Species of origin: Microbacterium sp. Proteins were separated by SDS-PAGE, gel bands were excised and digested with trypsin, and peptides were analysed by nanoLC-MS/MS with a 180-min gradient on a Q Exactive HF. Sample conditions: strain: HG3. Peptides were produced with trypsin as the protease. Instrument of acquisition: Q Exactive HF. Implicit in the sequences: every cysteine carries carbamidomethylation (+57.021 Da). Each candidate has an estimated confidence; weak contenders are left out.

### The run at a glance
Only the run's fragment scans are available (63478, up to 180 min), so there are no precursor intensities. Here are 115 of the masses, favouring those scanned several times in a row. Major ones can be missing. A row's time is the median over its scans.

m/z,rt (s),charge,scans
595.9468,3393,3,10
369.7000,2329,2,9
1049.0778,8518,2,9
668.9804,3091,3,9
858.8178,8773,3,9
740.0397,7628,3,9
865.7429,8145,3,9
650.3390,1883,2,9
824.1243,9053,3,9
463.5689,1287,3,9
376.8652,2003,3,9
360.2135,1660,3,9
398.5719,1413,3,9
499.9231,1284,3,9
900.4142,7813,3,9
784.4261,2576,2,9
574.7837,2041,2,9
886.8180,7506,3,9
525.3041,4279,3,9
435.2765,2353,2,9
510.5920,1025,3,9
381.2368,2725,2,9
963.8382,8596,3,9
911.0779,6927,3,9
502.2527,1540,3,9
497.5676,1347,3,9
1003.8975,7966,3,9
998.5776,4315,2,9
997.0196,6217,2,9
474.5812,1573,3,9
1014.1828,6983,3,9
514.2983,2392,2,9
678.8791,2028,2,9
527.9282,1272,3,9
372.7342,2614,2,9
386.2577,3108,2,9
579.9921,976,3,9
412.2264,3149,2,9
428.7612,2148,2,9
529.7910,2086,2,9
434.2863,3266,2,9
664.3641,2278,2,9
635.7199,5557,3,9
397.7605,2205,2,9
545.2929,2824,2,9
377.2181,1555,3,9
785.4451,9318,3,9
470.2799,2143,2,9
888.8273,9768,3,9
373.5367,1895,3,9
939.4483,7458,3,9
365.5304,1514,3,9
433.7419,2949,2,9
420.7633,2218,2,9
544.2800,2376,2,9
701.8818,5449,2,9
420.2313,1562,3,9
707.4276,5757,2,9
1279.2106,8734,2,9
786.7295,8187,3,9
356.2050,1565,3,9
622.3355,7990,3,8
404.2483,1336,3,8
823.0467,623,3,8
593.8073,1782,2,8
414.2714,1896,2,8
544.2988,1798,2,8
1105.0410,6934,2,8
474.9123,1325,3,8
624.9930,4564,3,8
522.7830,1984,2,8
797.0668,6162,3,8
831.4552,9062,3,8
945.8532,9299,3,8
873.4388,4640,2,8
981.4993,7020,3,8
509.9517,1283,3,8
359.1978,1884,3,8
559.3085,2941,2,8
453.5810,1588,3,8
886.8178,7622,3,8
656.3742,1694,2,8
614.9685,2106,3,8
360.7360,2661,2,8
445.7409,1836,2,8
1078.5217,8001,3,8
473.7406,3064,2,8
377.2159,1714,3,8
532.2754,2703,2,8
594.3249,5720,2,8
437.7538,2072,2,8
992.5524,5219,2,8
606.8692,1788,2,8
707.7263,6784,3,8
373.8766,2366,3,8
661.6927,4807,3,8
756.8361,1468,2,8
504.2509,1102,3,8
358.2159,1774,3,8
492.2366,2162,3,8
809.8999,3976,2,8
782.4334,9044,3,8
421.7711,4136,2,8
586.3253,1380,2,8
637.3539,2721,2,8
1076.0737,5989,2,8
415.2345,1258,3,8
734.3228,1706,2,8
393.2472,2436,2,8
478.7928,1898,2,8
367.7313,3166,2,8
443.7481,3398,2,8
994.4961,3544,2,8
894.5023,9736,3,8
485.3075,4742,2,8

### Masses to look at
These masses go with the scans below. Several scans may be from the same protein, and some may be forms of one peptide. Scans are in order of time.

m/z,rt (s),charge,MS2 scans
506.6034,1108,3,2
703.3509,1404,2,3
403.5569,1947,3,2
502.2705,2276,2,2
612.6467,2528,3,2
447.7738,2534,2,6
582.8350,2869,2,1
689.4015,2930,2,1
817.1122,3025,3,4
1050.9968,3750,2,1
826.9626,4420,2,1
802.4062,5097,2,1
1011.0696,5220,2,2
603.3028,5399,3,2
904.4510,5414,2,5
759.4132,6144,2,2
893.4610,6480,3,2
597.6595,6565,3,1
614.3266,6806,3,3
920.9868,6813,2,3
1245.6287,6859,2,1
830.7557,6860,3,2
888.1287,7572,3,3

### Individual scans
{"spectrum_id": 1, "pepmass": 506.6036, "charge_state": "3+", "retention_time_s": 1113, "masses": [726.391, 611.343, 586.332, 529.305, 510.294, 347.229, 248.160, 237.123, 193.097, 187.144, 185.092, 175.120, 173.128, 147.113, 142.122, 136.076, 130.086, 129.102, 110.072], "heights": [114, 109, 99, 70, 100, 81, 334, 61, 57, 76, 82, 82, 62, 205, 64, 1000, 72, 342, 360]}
Peptide: LRSTAGTGYTYVTK
Confidence in the match: secure
Protein: 50S ribosomal protein L33 (rpmG, A0ACD4B5S9, Microbacterium maritypicum)
Peaks accounted for:
  129.102 y1-H2O+
  130.086 y1-NH3+
  136.076 imm. Y
  147.113 y1+
  248.160 y2+
  347.229 y3+
  510.294 y4+
  529.305 b5+
  586.332 b6+
  611.343 y5+
  726.391 b8-H2O+

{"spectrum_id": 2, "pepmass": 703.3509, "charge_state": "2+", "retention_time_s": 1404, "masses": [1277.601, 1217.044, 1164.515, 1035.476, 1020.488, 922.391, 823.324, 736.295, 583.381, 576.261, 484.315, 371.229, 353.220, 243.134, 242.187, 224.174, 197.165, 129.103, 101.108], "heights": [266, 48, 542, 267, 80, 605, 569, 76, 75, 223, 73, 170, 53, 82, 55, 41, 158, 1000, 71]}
Peptide: KLEIVSCPSCGR
Confidence in the match: secure
Protein: Flavodoxin-dependent (E)-4-hydroxy-3-methylbut-2-enyl-diphosphate synthase (ispG, A0ACD4B218, Microbacterium maritypicum)
Peaks accounted for:
  101.108 a1+
  224.174 b2-H2O+
  242.187 b2+
  243.134 internal-LE
  353.220 b3-H2O+
  371.229 b3+
  484.315 b4+
  576.261 y5+
  583.381 b5+
  736.295 y6+
  823.324 y7+
  922.391 y8+
  1035.476 y9+
  1164.515 y10+
  1277.601 y11+

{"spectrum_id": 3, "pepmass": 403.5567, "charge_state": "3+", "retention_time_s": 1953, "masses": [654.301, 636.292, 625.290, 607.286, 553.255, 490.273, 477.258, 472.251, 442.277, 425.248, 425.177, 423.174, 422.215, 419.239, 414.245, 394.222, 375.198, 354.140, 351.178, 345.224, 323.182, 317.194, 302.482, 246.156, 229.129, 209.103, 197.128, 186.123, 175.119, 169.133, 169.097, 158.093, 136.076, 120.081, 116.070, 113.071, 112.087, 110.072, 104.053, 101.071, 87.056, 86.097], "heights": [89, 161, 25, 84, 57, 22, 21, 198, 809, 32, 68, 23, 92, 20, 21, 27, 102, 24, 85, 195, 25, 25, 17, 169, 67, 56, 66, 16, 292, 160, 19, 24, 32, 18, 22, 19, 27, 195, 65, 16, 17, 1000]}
Peptide: GGVHAMTLPVAR
Confidence in the match: probable
Alternatives: GGVHAMTIPVAR - outside chance
Protein: SDR family NAD(P)-dependent oxidoreductase (NMQ05_16210, A0ACD4B5D3, Microbacterium maritypicum)
Peaks accounted for (first sequence):
  86.097 imm. L/I
  87.056 a2+
  104.053 imm. M
  110.072 imm. H
  112.087 imm. R-NH3
  158.093 y1-NH3+
  169.133 internal-PV-CO
  175.119 y1+
  186.123 a3+
  197.128 internal-PV
  209.103 internal-HA
  229.129 y2-NH3+
  246.156 y2+
  323.182 a4+
  345.224 y3+
  351.178 b4+
  394.222 a5+
  422.215 b5+
  425.248 y4-NH3+
  442.277 y4+
  553.255 b6+
  636.292 b7-H2O+
  654.301 b7+
Apparently also in the isolation window: DTHALSLPAER [z=3] - b3+ 354.140, y3+ 375.198, b4+ 425.177, y4+ 472.251, b6+ 625.290

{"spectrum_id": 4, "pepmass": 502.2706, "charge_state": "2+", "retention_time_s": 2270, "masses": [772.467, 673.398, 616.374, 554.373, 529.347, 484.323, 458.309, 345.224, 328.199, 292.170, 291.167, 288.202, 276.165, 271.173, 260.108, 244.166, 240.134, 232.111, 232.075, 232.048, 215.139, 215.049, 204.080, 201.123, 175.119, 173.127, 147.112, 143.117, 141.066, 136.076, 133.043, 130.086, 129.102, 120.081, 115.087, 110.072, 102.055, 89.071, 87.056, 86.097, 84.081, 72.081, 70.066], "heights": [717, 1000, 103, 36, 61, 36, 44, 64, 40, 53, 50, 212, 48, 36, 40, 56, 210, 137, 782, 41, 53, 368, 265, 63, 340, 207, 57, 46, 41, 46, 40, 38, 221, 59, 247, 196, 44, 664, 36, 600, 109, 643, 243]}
Peptide: ACVGSALGIR
Confidence in the match: secure
Peaks accounted for:
  72.081 imm. V
  86.097 imm. L/I
  133.043 imm. C(cam)
  175.119 y1+
  204.080 a2+
  232.075 b2+
  232.111 internal-CV-CO
  260.108 internal-CV
  271.173 y2-NH3+
  288.202 y2+
  328.199 y3-NH3+
  345.224 y3+
  458.309 y4+
  529.347 y5+
  616.374 y6+
  673.398 y7+
  772.467 y8+

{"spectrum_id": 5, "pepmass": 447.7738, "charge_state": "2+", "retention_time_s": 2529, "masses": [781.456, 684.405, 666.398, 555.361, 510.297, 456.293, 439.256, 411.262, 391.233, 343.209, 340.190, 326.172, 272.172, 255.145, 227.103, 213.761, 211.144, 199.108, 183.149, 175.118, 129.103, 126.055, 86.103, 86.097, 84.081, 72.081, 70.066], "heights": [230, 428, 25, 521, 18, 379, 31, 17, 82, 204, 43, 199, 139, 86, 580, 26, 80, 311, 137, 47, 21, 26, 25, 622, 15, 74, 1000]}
Peptide: IPEVLAPR
Confidence in the match: secure
Protein: Flavodoxin-dependent (E)-4-hydroxy-3-methylbut-2-enyl-diphosphate synthase (ispG, A0ACD4B218, Microbacterium maritypicum)
Peaks accounted for:
  70.066 imm. P
  72.081 imm. V
  86.097 imm. L/I
  175.118 y1+
  183.149 a2+
  199.108 internal-PE-CO
  211.144 b2+
  227.103 internal-PE
  255.145 y2-NH3+
  272.172 y2+
  326.172 internal-PEV
  340.190 b3+
  343.209 y3+
  391.233 y7++
  411.262 a4+
  439.256 b4+
  456.293 y4+
  555.361 y5+
  666.398 y6-H2O+
  684.405 y6+
  781.456 y7+

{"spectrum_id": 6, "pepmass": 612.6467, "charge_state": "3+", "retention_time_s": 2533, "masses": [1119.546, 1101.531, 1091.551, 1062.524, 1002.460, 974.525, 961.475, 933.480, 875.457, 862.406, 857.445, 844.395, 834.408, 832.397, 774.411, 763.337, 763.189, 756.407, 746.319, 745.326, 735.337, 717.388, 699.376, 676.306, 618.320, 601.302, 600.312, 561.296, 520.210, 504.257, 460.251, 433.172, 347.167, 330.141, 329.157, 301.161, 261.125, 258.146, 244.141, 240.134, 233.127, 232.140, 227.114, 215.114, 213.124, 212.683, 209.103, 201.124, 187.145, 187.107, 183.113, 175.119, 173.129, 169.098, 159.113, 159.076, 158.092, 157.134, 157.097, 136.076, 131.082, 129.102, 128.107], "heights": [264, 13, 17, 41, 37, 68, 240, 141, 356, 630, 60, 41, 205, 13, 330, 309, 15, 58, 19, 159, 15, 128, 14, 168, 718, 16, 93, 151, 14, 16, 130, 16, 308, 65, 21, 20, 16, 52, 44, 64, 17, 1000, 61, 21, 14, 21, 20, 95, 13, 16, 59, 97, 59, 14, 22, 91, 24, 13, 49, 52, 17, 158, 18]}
Peptide: SGRGVGSLLVGLYDDDGR
Confidence in the match: favoured
Protein: DNA ligase (ATP) (NS220_04850, A0A147EZC8, Microbacterium testaceum), if the peptide is right
Peaks accounted for:
  136.076 imm. Y
  158.092 y1-NH3+
  175.119 y1+
  215.114 y2-NH3+
  232.140 y2+
  240.134 internal-GSL-H2O
  258.146 internal-GSL
  301.161 b3+
  329.157 y3-H2O+
  330.141 y3-NH3+
  347.167 y3+
  601.302 b7+
  618.320 y11++

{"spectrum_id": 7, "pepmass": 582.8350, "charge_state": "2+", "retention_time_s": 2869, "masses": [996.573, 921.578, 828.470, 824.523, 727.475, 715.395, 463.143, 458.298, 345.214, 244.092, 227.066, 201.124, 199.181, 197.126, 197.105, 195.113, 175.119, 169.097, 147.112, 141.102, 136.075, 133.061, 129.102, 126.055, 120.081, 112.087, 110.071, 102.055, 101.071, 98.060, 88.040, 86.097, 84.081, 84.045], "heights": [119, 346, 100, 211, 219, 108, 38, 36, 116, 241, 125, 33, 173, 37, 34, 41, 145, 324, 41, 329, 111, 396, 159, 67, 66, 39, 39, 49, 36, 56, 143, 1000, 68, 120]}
Peptide: DQPPPVLIGTK
Confidence in the match: probable
Protein: L-threonylcarbamoyladenylate synthase (F6W70_06505, A0AAD3X636, Microbacterium maritypicum)
Peaks accounted for:
  84.045 imm. Q-NH3
  84.081 imm. K-NH3
  86.097 imm. L/I
  88.040 a1+
  101.071 imm. Q
  129.102 y1-H2O+
  147.112 y1+
  195.113 internal-PP
  227.066 b2-NH3+
  244.092 b2+
  727.475 y7+
  824.523 y8+
  921.578 y9+

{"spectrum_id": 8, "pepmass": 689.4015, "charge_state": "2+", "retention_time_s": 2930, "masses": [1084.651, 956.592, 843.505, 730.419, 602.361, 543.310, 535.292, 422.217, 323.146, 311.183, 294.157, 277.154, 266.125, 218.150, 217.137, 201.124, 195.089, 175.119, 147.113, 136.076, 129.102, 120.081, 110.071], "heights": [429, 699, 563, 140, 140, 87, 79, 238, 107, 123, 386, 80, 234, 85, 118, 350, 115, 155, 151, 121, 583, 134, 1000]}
Peptide: VGHQILQSLNLR
Confidence in the match: secure
Protein: Flavodoxin-dependent (E)-4-hydroxy-3-methylbut-2-enyl-diphosphate synthase (ispG, A0ACD4B218, Microbacterium maritypicum)
Peaks accounted for:
  110.071 imm. H
  129.102 a2+
  175.119 y1+
  195.089 internal-GH
  201.124 internal-SL
  266.125 internal-HQ
  294.157 b3+
  323.146 internal-GHQ
  422.217 b4+
  535.292 b5+
  602.361 y5+
  730.419 y6+
  843.505 y7+
  956.592 y8+
  1084.651 y9+

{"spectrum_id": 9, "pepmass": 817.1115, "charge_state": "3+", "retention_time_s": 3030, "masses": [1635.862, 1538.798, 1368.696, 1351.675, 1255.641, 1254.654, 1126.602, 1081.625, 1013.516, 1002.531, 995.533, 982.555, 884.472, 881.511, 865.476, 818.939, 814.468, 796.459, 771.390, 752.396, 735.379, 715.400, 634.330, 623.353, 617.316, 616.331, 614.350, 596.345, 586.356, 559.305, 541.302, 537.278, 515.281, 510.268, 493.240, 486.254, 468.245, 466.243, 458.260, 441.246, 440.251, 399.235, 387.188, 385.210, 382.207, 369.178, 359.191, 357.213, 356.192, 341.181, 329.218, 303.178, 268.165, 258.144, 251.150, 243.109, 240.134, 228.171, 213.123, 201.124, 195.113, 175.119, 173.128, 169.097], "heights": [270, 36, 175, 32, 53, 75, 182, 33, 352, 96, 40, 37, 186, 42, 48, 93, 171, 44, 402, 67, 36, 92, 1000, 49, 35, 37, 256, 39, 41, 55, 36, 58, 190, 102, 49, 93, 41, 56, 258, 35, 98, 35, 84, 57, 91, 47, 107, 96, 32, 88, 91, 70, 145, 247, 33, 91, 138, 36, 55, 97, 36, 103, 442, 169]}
Peptide: TVKETGVVPAVNQIELHPAYQR
Confidence in the match: secure
Peaks accounted for:
  169.097 internal-PA
  173.128 a2+
  175.119 y1+
  201.124 b2+
  228.171 internal-VK
  240.134 internal-KE-H2O
  243.109 internal-NQ
  251.150 internal-LH
  258.144 internal-KE
  268.165 internal-VPA
  303.178 y2+
  329.218 b3+
  341.181 internal-KET-H2O
  356.192 internal-NQI
  357.213 internal-VKE
  359.191 internal-KET
  382.207 internal-PAVN
  387.188 internal-ETGV
  440.251 b4-H2O+
  458.260 b4+
  466.243 y3+
  510.268 internal-PAVNQ
  537.278 y4+
  541.302 b5-H2O+
  559.305 b5+
  616.331 b6+
  623.353 internal-PAVNQI
  634.330 y5+
  715.400 b7+
  771.390 y6+
  796.459 b8-H2O+
  814.468 b8+
  884.472 y7+
  982.555 b10+
  1013.516 y8+
  1081.625 b11+
  1126.602 y9+
  1254.654 y10+
  1351.675 y11-NH3+
  1368.696 y11+
  1538.798 y13+
  1635.862 y14+

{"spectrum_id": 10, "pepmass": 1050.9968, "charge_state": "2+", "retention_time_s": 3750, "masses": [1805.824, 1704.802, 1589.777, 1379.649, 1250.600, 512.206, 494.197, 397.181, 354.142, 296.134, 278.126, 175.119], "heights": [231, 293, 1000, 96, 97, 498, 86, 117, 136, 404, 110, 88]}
Peptide: SAHTDPIETLTTEQSWER
Confidence in the match: probable
Peaks accounted for:
  175.119 y1+
  278.126 b3-H2O+
  296.134 b3+
  354.142 internal-HTD
  397.181 b4+
  494.197 b5-H2O+
  512.206 b5+
  1250.600 y10+
  1379.649 y11+
  1589.777 y13+
  1704.802 y14+
  1805.824 y15+

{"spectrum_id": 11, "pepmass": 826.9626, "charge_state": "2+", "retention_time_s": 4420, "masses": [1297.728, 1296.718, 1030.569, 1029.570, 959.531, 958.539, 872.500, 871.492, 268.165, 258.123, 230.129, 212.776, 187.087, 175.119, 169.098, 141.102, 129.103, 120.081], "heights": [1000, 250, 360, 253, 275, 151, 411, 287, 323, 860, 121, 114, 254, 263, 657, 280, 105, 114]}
Peptide: AWVPAVASPVSTAQLR
Confidence in the match: probable
Peaks accounted for:
  175.119 y1+
  230.129 a2+
  258.123 b2+
  268.165 internal-VPA
  871.492 y8+
  958.539 y9+
  1029.570 y10+
  1296.718 y13+

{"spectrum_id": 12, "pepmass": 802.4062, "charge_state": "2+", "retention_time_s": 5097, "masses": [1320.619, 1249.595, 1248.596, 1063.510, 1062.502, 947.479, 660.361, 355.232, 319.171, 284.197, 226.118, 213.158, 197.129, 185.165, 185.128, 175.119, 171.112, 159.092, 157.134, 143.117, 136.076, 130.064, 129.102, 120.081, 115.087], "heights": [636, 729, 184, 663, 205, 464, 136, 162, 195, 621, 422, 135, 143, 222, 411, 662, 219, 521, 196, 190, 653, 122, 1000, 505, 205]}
Peptide: GLIAWDGETVEIGSR at M+1
Confidence in the match: secure
Protein: a variant or close relative of DNA ligase (ATP) (NS220_04850, A0A147EZC8, Microbacterium testaceum)
Peaks accounted for:
  143.117 a2+
  159.092 imm. W
  171.112 b2+
  175.119 y1+
  284.197 b3+
  319.171 y3+
  355.232 b4+
  660.361 y6+
  947.479 y9+
  1062.502 y10+
  1063.510 y10+ 13C
  1248.596 y11+
  1249.595 y11+ 13C

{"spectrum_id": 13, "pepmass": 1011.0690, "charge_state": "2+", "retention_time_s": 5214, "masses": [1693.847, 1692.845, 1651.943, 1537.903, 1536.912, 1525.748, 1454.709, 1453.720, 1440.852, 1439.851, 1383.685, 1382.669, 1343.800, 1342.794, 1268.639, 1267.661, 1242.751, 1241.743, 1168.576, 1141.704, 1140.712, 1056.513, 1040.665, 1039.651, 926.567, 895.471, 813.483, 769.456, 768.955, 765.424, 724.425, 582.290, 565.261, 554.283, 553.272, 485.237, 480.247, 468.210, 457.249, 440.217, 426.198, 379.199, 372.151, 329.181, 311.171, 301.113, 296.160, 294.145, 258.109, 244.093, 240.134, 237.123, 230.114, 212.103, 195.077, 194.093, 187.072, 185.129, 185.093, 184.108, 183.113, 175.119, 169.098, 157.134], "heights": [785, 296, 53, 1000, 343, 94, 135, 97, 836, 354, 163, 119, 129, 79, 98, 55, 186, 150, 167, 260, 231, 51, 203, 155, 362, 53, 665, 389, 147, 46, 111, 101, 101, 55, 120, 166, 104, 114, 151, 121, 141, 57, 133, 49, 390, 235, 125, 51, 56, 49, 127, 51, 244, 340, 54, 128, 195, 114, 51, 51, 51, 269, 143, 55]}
Peptide: LAGENPPTTTILPTELVVR
Confidence in the match: secure
Peaks accounted for:
  157.134 a2+
  175.119 y1+
  185.129 b2+
  258.109 internal-AGE
  296.160 internal-PPT
  301.113 internal-GEN
  372.151 internal-AGEN
  468.210 b5-NH3+
  485.237 b5+
  565.261 b6-NH3+
  582.290 b6+
  768.955 y14++
  813.483 y7+
  926.567 y8+
  1039.651 y9+
  1140.712 y10+
  1241.743 y11+
  1242.751 y11+ 13C
  1342.794 y12+
  1343.800 y12+ 13C
  1439.851 y13+
  1536.912 y14+

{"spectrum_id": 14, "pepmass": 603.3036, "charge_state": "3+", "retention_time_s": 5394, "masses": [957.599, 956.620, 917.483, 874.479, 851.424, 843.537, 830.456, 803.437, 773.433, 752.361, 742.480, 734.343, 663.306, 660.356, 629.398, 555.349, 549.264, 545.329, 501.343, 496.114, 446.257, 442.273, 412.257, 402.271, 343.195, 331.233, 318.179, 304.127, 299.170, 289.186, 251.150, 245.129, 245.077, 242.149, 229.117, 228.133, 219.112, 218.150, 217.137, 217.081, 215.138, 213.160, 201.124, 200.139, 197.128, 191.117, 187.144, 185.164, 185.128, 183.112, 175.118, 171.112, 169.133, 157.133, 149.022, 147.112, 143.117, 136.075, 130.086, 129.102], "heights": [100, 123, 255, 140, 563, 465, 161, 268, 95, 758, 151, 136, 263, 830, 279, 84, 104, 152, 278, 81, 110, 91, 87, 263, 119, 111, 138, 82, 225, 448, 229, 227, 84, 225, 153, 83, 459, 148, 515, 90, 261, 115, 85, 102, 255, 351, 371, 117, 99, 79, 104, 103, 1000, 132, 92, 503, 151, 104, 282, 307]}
Peptide: FAVLDETDSGLDVDALK
Confidence in the match: secure
Peaks accounted for:
  129.102 y1-H2O+
  130.086 y1-NH3+
  147.112 y1+
  191.117 a2+
  219.112 b2+
  318.179 b3+
  331.233 y3+
  446.257 y4+
  545.329 y5+
  660.356 y6+
  773.433 y7+
  830.456 y8+
  917.483 y9+
Apparently also in the isolation window: LHDDVTAVITLQVIAAK [z=3] - y2+ 218.150, b2+ 251.150, y3+ 289.186, y4+ 402.271, y6+ 629.398, y7+ 742.480, b8+ 851.424

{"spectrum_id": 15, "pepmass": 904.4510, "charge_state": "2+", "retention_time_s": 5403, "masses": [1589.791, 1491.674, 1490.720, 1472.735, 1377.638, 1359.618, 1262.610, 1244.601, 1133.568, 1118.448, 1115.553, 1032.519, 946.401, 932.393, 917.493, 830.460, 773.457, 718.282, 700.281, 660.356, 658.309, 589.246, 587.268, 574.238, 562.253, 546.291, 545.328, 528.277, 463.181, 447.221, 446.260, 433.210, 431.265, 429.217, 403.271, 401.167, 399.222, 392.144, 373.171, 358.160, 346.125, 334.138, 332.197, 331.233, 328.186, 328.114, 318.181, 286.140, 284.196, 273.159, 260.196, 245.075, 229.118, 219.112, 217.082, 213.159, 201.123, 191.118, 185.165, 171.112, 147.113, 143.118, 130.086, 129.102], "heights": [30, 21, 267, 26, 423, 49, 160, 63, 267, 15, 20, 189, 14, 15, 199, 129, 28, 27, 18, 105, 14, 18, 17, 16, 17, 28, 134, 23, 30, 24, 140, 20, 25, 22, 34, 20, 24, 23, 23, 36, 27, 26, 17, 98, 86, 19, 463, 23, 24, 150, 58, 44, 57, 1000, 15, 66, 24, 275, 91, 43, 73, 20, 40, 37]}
Same neutral mass as scan 14, at another charge and at about the same time. Recurring here: scan 14's b3+, y1+, y3+, y4+, y5+, y6+, y8+ and y9+.
Peptide: FAVLDETDSGLDVDALK
Confidence in the match: secure
Peaks accounted for:
  129.102 y1-H2O+
  130.086 y1-NH3+
  143.118 internal-AV-CO
  147.113 y1+
  171.112 internal-AV
  185.165 internal-VL-CO
  191.118 a2+
  201.123 internal-LD-CO
  213.159 internal-VL
  217.082 internal-TD
  219.112 b2+
  229.118 internal-LD
  245.075 internal-DE
  260.196 y2+
  284.196 internal-AVL
  286.140 internal-GLD
  318.181 b3+
  328.114 internal-DET-H2O
  328.186 internal-VLD
  331.233 y3+
  346.125 internal-DET
  358.160 internal-LDE
  373.171 internal-DSGL
  399.222 internal-AVLD
  401.167 internal-DVDA
  403.271 a4+
  431.265 b4+
  446.260 y4+
  528.277 b5-H2O+
  545.328 y5+
  546.291 b5+
  660.356 y6+
  830.460 y8+
  917.493 y9+
  1032.519 y10+
  1115.553 y11-H2O+
  1133.568 y11+
  1244.601 y12-H2O+
  1262.610 y12+
  1359.618 y13-H2O+
  1377.638 y13+
  1490.720 y14+
  1589.791 y15+

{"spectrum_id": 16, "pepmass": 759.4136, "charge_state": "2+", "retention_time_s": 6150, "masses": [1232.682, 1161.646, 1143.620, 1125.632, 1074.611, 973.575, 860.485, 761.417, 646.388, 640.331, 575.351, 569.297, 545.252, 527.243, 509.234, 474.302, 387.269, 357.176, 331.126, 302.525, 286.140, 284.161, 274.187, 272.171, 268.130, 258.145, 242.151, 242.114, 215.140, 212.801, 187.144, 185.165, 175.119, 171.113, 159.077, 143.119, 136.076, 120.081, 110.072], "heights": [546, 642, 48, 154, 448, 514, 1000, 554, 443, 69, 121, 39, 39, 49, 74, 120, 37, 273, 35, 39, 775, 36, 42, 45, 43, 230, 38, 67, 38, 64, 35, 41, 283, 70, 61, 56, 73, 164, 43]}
Peptide: DGIASTIVDATSLVR
Confidence in the match: secure
Protein: L-threonylcarbamoyladenylate synthase (F6W70_06505, A0AAD3X636, Microbacterium maritypicum)
Peaks accounted for:
  143.119 internal-GI-CO
  159.077 internal-AS
  171.113 internal-GI
  175.119 y1+
  187.144 internal-TI-CO
  215.140 internal-TI
  242.151 internal-GIA
  258.145 a3+
  268.130 b3-H2O+
  274.187 y2+
  286.140 b3+
  357.176 b4+
  387.269 y3+
  474.302 y4+
  527.243 b6-H2O+
  545.252 b6+
  575.351 y5+
  640.331 b7-H2O+
  646.388 y6+
  761.417 y7+
  860.485 y8+
  973.575 y9+
  1074.611 y10+
  1161.646 y11+
  1232.682 y12+

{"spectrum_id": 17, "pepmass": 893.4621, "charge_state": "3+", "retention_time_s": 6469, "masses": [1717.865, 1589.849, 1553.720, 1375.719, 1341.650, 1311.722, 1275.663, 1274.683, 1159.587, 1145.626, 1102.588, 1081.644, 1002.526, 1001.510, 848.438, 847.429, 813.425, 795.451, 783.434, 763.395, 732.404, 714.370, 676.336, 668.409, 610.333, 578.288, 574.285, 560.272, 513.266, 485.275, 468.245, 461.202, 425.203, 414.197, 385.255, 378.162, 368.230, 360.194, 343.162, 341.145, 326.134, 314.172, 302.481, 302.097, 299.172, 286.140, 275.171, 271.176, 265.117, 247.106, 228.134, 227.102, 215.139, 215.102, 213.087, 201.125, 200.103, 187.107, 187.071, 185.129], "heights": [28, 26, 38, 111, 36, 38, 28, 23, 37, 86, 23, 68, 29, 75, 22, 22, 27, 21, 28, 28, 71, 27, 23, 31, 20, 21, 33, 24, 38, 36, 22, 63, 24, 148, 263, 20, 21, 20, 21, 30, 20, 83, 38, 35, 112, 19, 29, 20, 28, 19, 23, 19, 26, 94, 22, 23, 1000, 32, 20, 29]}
Peptide: AQVDVYTLAENVTEGLKDM(+15.99)TVPLR
Confidence in the match: secure
Protein: Flavodoxin-dependent (E)-4-hydroxy-3-methylbut-2-enyl-diphosphate synthase (ispG, A0ACD4B218, Microbacterium maritypicum)
Peaks accounted for:
  185.129 internal-LA
  187.071 internal-EG
  187.107 internal-VD-CO
  200.103 b2+
  201.125 internal-VT
  215.102 internal-VD
  215.139 internal-TL
  228.134 internal-QV
  247.106 internal-YT-H2O
  265.117 internal-YT
  271.176 a3+
  299.172 b3+
  314.172 internal-VDV
  343.162 internal-QVD
  368.230 y3-NH3+
  385.255 y3+
  414.197 b4+
  513.266 b5+
  668.409 y6-CH4SO+
  676.336 b6+
  732.404 y6+
  783.434 y7-CH4SO+
  847.429 y7+
  848.438 y7+ 13C
  1145.626 y10+
  1274.683 y11+
  1311.722 y12-CH4SO+
  1375.719 y12+
  1717.865 y15+

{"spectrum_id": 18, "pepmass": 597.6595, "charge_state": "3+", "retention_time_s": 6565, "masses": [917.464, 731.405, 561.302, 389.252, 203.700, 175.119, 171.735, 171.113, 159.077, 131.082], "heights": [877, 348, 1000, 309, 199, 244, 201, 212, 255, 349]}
Peptide: SATAFGILLGEGIGDTIR
Confidence in the match: probable
Protein: Flavodoxin-dependent (E)-4-hydroxy-3-methylbut-2-enyl-diphosphate synthase (ispG, A0ACD4B218, Microbacterium maritypicum)
Peaks accounted for:
  131.082 a2+
  159.077 b2+
  171.113 internal-GI
  175.119 y1+
  389.252 y3+
  561.302 y5+
  731.405 y7+
  917.464 y9+

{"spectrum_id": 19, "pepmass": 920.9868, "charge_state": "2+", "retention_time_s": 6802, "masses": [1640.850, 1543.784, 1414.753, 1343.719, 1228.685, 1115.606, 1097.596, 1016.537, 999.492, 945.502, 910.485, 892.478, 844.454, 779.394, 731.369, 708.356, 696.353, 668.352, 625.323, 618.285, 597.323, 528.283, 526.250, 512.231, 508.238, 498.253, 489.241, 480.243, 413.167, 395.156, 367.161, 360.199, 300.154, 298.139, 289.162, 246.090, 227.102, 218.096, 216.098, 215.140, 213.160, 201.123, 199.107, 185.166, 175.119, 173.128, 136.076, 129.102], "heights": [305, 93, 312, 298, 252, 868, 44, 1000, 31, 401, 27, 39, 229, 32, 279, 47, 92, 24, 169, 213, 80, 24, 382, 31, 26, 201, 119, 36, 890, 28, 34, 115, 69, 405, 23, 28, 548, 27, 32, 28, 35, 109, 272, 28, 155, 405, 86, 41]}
Peptide: TVPEADIVATLIEEANR
Confidence in the match: secure
Protein: Flavodoxin-dependent (E)-4-hydroxy-3-methylbut-2-enyl-diphosphate synthase (ispG, A0ACD4B218, Microbacterium maritypicum)
Peaks accounted for:
  173.128 a2+
  175.119 y1+
  185.166 internal-IV-CO
  199.107 internal-PE-CO
  201.123 b2+
  213.160 internal-IV
  215.140 internal-TL
  227.102 internal-PE
  289.162 y2+
  298.139 internal-PEA
  300.154 internal-ADI
  360.199 y3+
  413.167 internal-PEAD
  480.243 b5-H2O+
  489.241 y4+
  498.253 b5+
  526.250 internal-PEADI
  618.285 y5+
  625.323 internal-PEADIV
  708.356 b7-H2O+
  731.369 y6+
  844.454 y7+
  945.502 y8+
  1016.537 y9+
  1097.596 y10-H2O+
  1115.606 y10+
  1228.685 y11+
  1343.719 y12+
  1414.753 y13+
  1543.784 y14+
  1640.850 y15+

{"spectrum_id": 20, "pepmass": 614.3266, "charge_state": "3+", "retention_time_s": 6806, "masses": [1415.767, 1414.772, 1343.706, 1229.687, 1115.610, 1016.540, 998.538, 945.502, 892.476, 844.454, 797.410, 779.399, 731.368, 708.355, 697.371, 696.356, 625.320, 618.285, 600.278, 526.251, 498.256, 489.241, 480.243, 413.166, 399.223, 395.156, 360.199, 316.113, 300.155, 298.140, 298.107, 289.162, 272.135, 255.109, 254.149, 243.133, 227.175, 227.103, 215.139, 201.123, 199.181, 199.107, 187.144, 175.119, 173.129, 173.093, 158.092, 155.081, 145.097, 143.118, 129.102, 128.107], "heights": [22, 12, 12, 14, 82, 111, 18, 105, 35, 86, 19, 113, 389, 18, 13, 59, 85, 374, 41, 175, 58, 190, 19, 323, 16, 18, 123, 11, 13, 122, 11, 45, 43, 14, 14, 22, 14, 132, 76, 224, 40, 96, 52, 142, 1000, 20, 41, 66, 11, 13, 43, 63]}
The same neutral mass as scan 19, in a different charge state and at about the same time. Recurring here: scan 19's y4+, y5+, y6+, y7+, y8+, y9+, y10+ and y12+.
Peptide: TVPEADIVATLIEEANR
Confidence in the match: secure
Protein: Flavodoxin-dependent (E)-4-hydroxy-3-methylbut-2-enyl-diphosphate synthase (ispG, A0ACD4B218, Microbacterium maritypicum)
Peaks accounted for:
  145.097 internal-AT-CO
  155.081 internal-AT-H2O
  158.092 y1-NH3+
  173.093 internal-AT
  173.129 a2+
  175.119 y1+
  187.144 internal-TL-CO
  199.107 internal-PE-CO
  199.181 internal-LI-CO
  201.123 b2+
  215.139 internal-TL
  227.103 internal-PE
  227.175 internal-LI
  243.133 internal-IE
  272.135 y2-NH3+
  289.162 y2+
  298.140 internal-PEA
  300.155 internal-ADI
  316.113 internal-EAD
  360.199 y3+
  399.223 internal-ADIV
  413.166 internal-PEAD
  480.243 b5-H2O+
  489.241 y4+
  498.256 b5+
  526.251 internal-PEADI
  600.278 y5-H2O+
  618.285 y5+
  625.320 internal-PEADIV
  708.355 b7-H2O+
  731.368 y6+
  844.454 y7+
  945.502 y8+
  1016.540 y9+
  1115.610 y10+
  1343.706 y12+

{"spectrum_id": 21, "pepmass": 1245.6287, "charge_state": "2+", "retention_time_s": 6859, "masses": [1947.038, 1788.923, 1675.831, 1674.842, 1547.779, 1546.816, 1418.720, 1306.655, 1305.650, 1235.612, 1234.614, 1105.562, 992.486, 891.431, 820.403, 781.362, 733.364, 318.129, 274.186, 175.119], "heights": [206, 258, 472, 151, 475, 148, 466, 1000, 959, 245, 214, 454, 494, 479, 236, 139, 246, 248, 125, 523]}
Peptide: TTDINGTLQQIAELTASGCEIVR
Confidence in the match: secure
Protein: Flavodoxin-dependent (E)-4-hydroxy-3-methylbut-2-enyl-diphosphate synthase (ispG, A0ACD4B218, Microbacterium maritypicum)
Peaks accounted for:
  175.119 y1+
  274.186 y2+
  318.129 b3+
  733.364 y6+
  820.403 y7+
  891.431 y8+
  992.486 y9+
  1105.562 y10+
  1234.614 y11+
  1235.612 y11+ 13C
  1305.650 y12+
  1306.655 y12+ 13C
  1418.720 y13+
  1674.842 y15+

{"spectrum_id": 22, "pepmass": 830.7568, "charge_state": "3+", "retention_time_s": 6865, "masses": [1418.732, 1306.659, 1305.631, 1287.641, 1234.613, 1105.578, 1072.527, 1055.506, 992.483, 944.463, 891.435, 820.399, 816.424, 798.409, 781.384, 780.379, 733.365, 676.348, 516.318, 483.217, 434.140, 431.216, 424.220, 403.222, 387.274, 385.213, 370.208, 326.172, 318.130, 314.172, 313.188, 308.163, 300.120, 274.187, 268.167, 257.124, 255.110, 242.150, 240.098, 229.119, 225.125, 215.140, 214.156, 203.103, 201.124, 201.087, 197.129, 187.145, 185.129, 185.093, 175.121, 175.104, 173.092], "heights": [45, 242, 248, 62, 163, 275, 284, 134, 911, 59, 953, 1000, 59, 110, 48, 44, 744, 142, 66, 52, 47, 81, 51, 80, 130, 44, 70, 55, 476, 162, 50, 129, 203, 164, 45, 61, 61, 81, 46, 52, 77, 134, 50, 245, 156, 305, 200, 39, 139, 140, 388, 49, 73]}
The same neutral mass as scan 21, at another charge and at about the same time. Shared peaks include scan 21's y6+, y7+, y8+, y9+, y10+, y11+, y12+ and y13+.
Peptide: TTDINGTLQQIAELTASGCEIVR
Confidence in the match: secure
Protein: Flavodoxin-dependent (E)-4-hydroxy-3-methylbut-2-enyl-diphosphate synthase (ispG, A0ACD4B218, Microbacterium maritypicum)
Peaks accounted for:
  173.092 internal-TA
  175.104 a2+
  175.121 y1+
  185.093 b2-H2O+
  185.129 internal-IA
  187.145 internal-TL-CO
  197.129 internal-TL-H2O
  201.087 internal-AE
  201.124 internal-DI-CO
  203.103 b2+
  214.156 internal-LQ-CO
  215.140 internal-TL
  229.119 internal-DI
  242.150 internal-LQ
  257.124 internal-QQ
  274.187 y2+
  300.120 b3-H2O+
  313.188 internal-QIA
  314.172 internal-IAE
  318.130 b3+
  370.208 internal-LQQ
  387.274 y3+
  403.222 a4+
  431.216 b4+
  516.318 y4+
  676.348 y5+
  733.365 y6+
  798.409 b8-H2O+
  820.399 y7+
  891.435 y8+
  944.463 b9+
  992.483 y9+
  1055.506 b10-NH3+
  1072.527 b10+
  1105.578 y10+
  1234.613 y11+
  1287.641 y12-H2O+
  1305.631 y12+
  1418.732 y13+

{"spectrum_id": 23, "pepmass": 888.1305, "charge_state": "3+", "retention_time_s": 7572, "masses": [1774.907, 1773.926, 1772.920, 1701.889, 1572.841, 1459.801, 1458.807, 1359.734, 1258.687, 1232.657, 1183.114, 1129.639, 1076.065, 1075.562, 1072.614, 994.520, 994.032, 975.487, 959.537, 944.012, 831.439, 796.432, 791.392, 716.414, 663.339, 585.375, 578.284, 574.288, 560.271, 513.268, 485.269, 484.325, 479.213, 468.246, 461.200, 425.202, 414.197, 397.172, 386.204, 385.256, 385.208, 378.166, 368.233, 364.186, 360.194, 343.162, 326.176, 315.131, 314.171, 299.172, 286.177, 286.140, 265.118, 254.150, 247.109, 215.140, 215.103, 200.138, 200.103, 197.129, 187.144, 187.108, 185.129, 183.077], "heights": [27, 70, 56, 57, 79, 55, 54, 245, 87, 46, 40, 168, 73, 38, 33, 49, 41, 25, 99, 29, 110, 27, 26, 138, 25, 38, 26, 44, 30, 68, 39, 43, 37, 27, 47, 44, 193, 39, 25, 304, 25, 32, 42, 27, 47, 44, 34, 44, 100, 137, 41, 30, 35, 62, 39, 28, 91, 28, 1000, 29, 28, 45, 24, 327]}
Compared with scan 17, this peptide measures about 15.99 Da lighter. Recurring here: that scan's b2+, b3+, b4+, b5+ and y3+. Shifted by that mass: scan 17's y6+ to 716.414, y7+ to 831.439, y10+ to 1129.639, y11+ to 1258.687, y12+ to 1359.734.
Peptide: AQVDVYTLAENVTEGLKDMTVPLR
Confidence in the match: secure
Protein: Flavodoxin-dependent (E)-4-hydroxy-3-methylbut-2-enyl-diphosphate synthase (ispG, A0ACD4B218, Microbacterium maritypicum)
Peaks accounted for:
  183.077 b2-NH3+
  185.129 internal-LA
  187.108 internal-VD-CO
  187.144 internal-TL-CO
  197.129 internal-VP
  200.103 b2+
  215.103 internal-VD
  215.140 internal-TL
  247.109 internal-YT-H2O
  265.118 internal-YT
  286.177 internal-TLA
  299.172 b3+
  314.171 internal-VDV
  315.131 internal-AEN
  343.162 internal-QVD
  364.186 internal-VYT
  368.233 y3-NH3+
  378.166 internal-DVY
  385.256 y3+
  386.204 a4+
  397.172 b4-NH3+
  414.197 b4+
  479.213 internal-DVYT
  484.325 y4+
  485.269 a5+
  513.268 b5+
  585.375 y5+
  716.414 y6+
  831.439 y7+
  959.537 y8+
  994.032 y18++
  1072.614 y9+
  1075.562 y19++
  1076.065 y19++ 13C
  1129.639 y10+
  1258.687 y11+
  1359.734 y12+
  1458.807 y13+
  1459.801 y13+ 13C
  1572.841 y14+
  1701.889 y15+
  1772.920 y16+
  1773.926 y16+ 13C

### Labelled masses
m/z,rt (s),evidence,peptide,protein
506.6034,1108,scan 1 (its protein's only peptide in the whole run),LRSTAGTGYTYVTK,rpmG (rests on one peptide)
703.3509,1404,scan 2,KLEIVSCPSCGR,ispG
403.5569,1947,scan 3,GGVHAMTLPVAR,SDR family NAD(P)-dependent oxidoreductase (A0ACD4B5D3)
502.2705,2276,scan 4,ACVGSALGIR,-
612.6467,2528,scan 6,SGRGVGSLLVGLYDDDGR (uncertain),"DNA ligase (ATP) (A0A147EZC8), if the peptide is right"
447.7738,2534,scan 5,IPEVLAPR,ispG
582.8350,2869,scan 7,DQPPPVLIGTK,L-threonylcarbamoyladenylate synthase (A0AAD3X636)
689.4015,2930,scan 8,VGHQILQSLNLR,ispG
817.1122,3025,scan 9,TVKETGVVPAVNQIELHPAYQR,-
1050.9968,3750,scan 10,SAHTDPIETLTTEQSWER,-
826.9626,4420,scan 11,AWVPAVASPVSTAQLR,-
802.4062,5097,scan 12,GLIAWDGETVEIGSR at M+1,a variant or close relative of DNA ligase (ATP) (A0A147EZC8)
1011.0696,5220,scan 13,LAGENPPTTTILPTELVVR,-
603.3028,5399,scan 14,FAVLDETDSGLDVDALK,-
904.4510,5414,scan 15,FAVLDETDSGLDVDALK,-
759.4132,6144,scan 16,DGIASTIVDATSLVR,L-threonylcarbamoyladenylate synthase (A0AAD3X636)
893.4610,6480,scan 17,AQVDVYTLAENVTEGLKDM(+15.99)TVPLR,ispG
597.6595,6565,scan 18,SATAFGILLGEGIGDTIR,ispG
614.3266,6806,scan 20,TVPEADIVATLIEEANR,ispG
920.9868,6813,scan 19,TVPEADIVATLIEEANR,ispG
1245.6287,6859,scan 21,TTDINGTLQQIAELTASGCEIVR,ispG
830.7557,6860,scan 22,TTDINGTLQQIAELTASGCEIVR,ispG
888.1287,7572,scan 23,AQVDVYTLAENVTEGLKDMTVPLR,ispG

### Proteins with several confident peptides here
- Scans 2, 5, 8, 17, 18, 19, 20, 21, 22 and 23: 7 peptides of Flavodoxin-dependent (E)-4-hydroxy-3-methylbut-2-enyl-diphosphate synthase (ispG, A0ACD4B218, Microbacterium maritypicum). These scans cover residues 11-18, 47-69, 230-247, 260-271, 274-309 and 348-364 of its 383 residues.
- Scans 7 and 16: 2 peptides of L-threonylcarbamoyladenylate synthase (F6W70_06505, A0AAD3X636, Microbacterium maritypicum). These scans cover residues 62-72 and 177-191 of its 244 residues.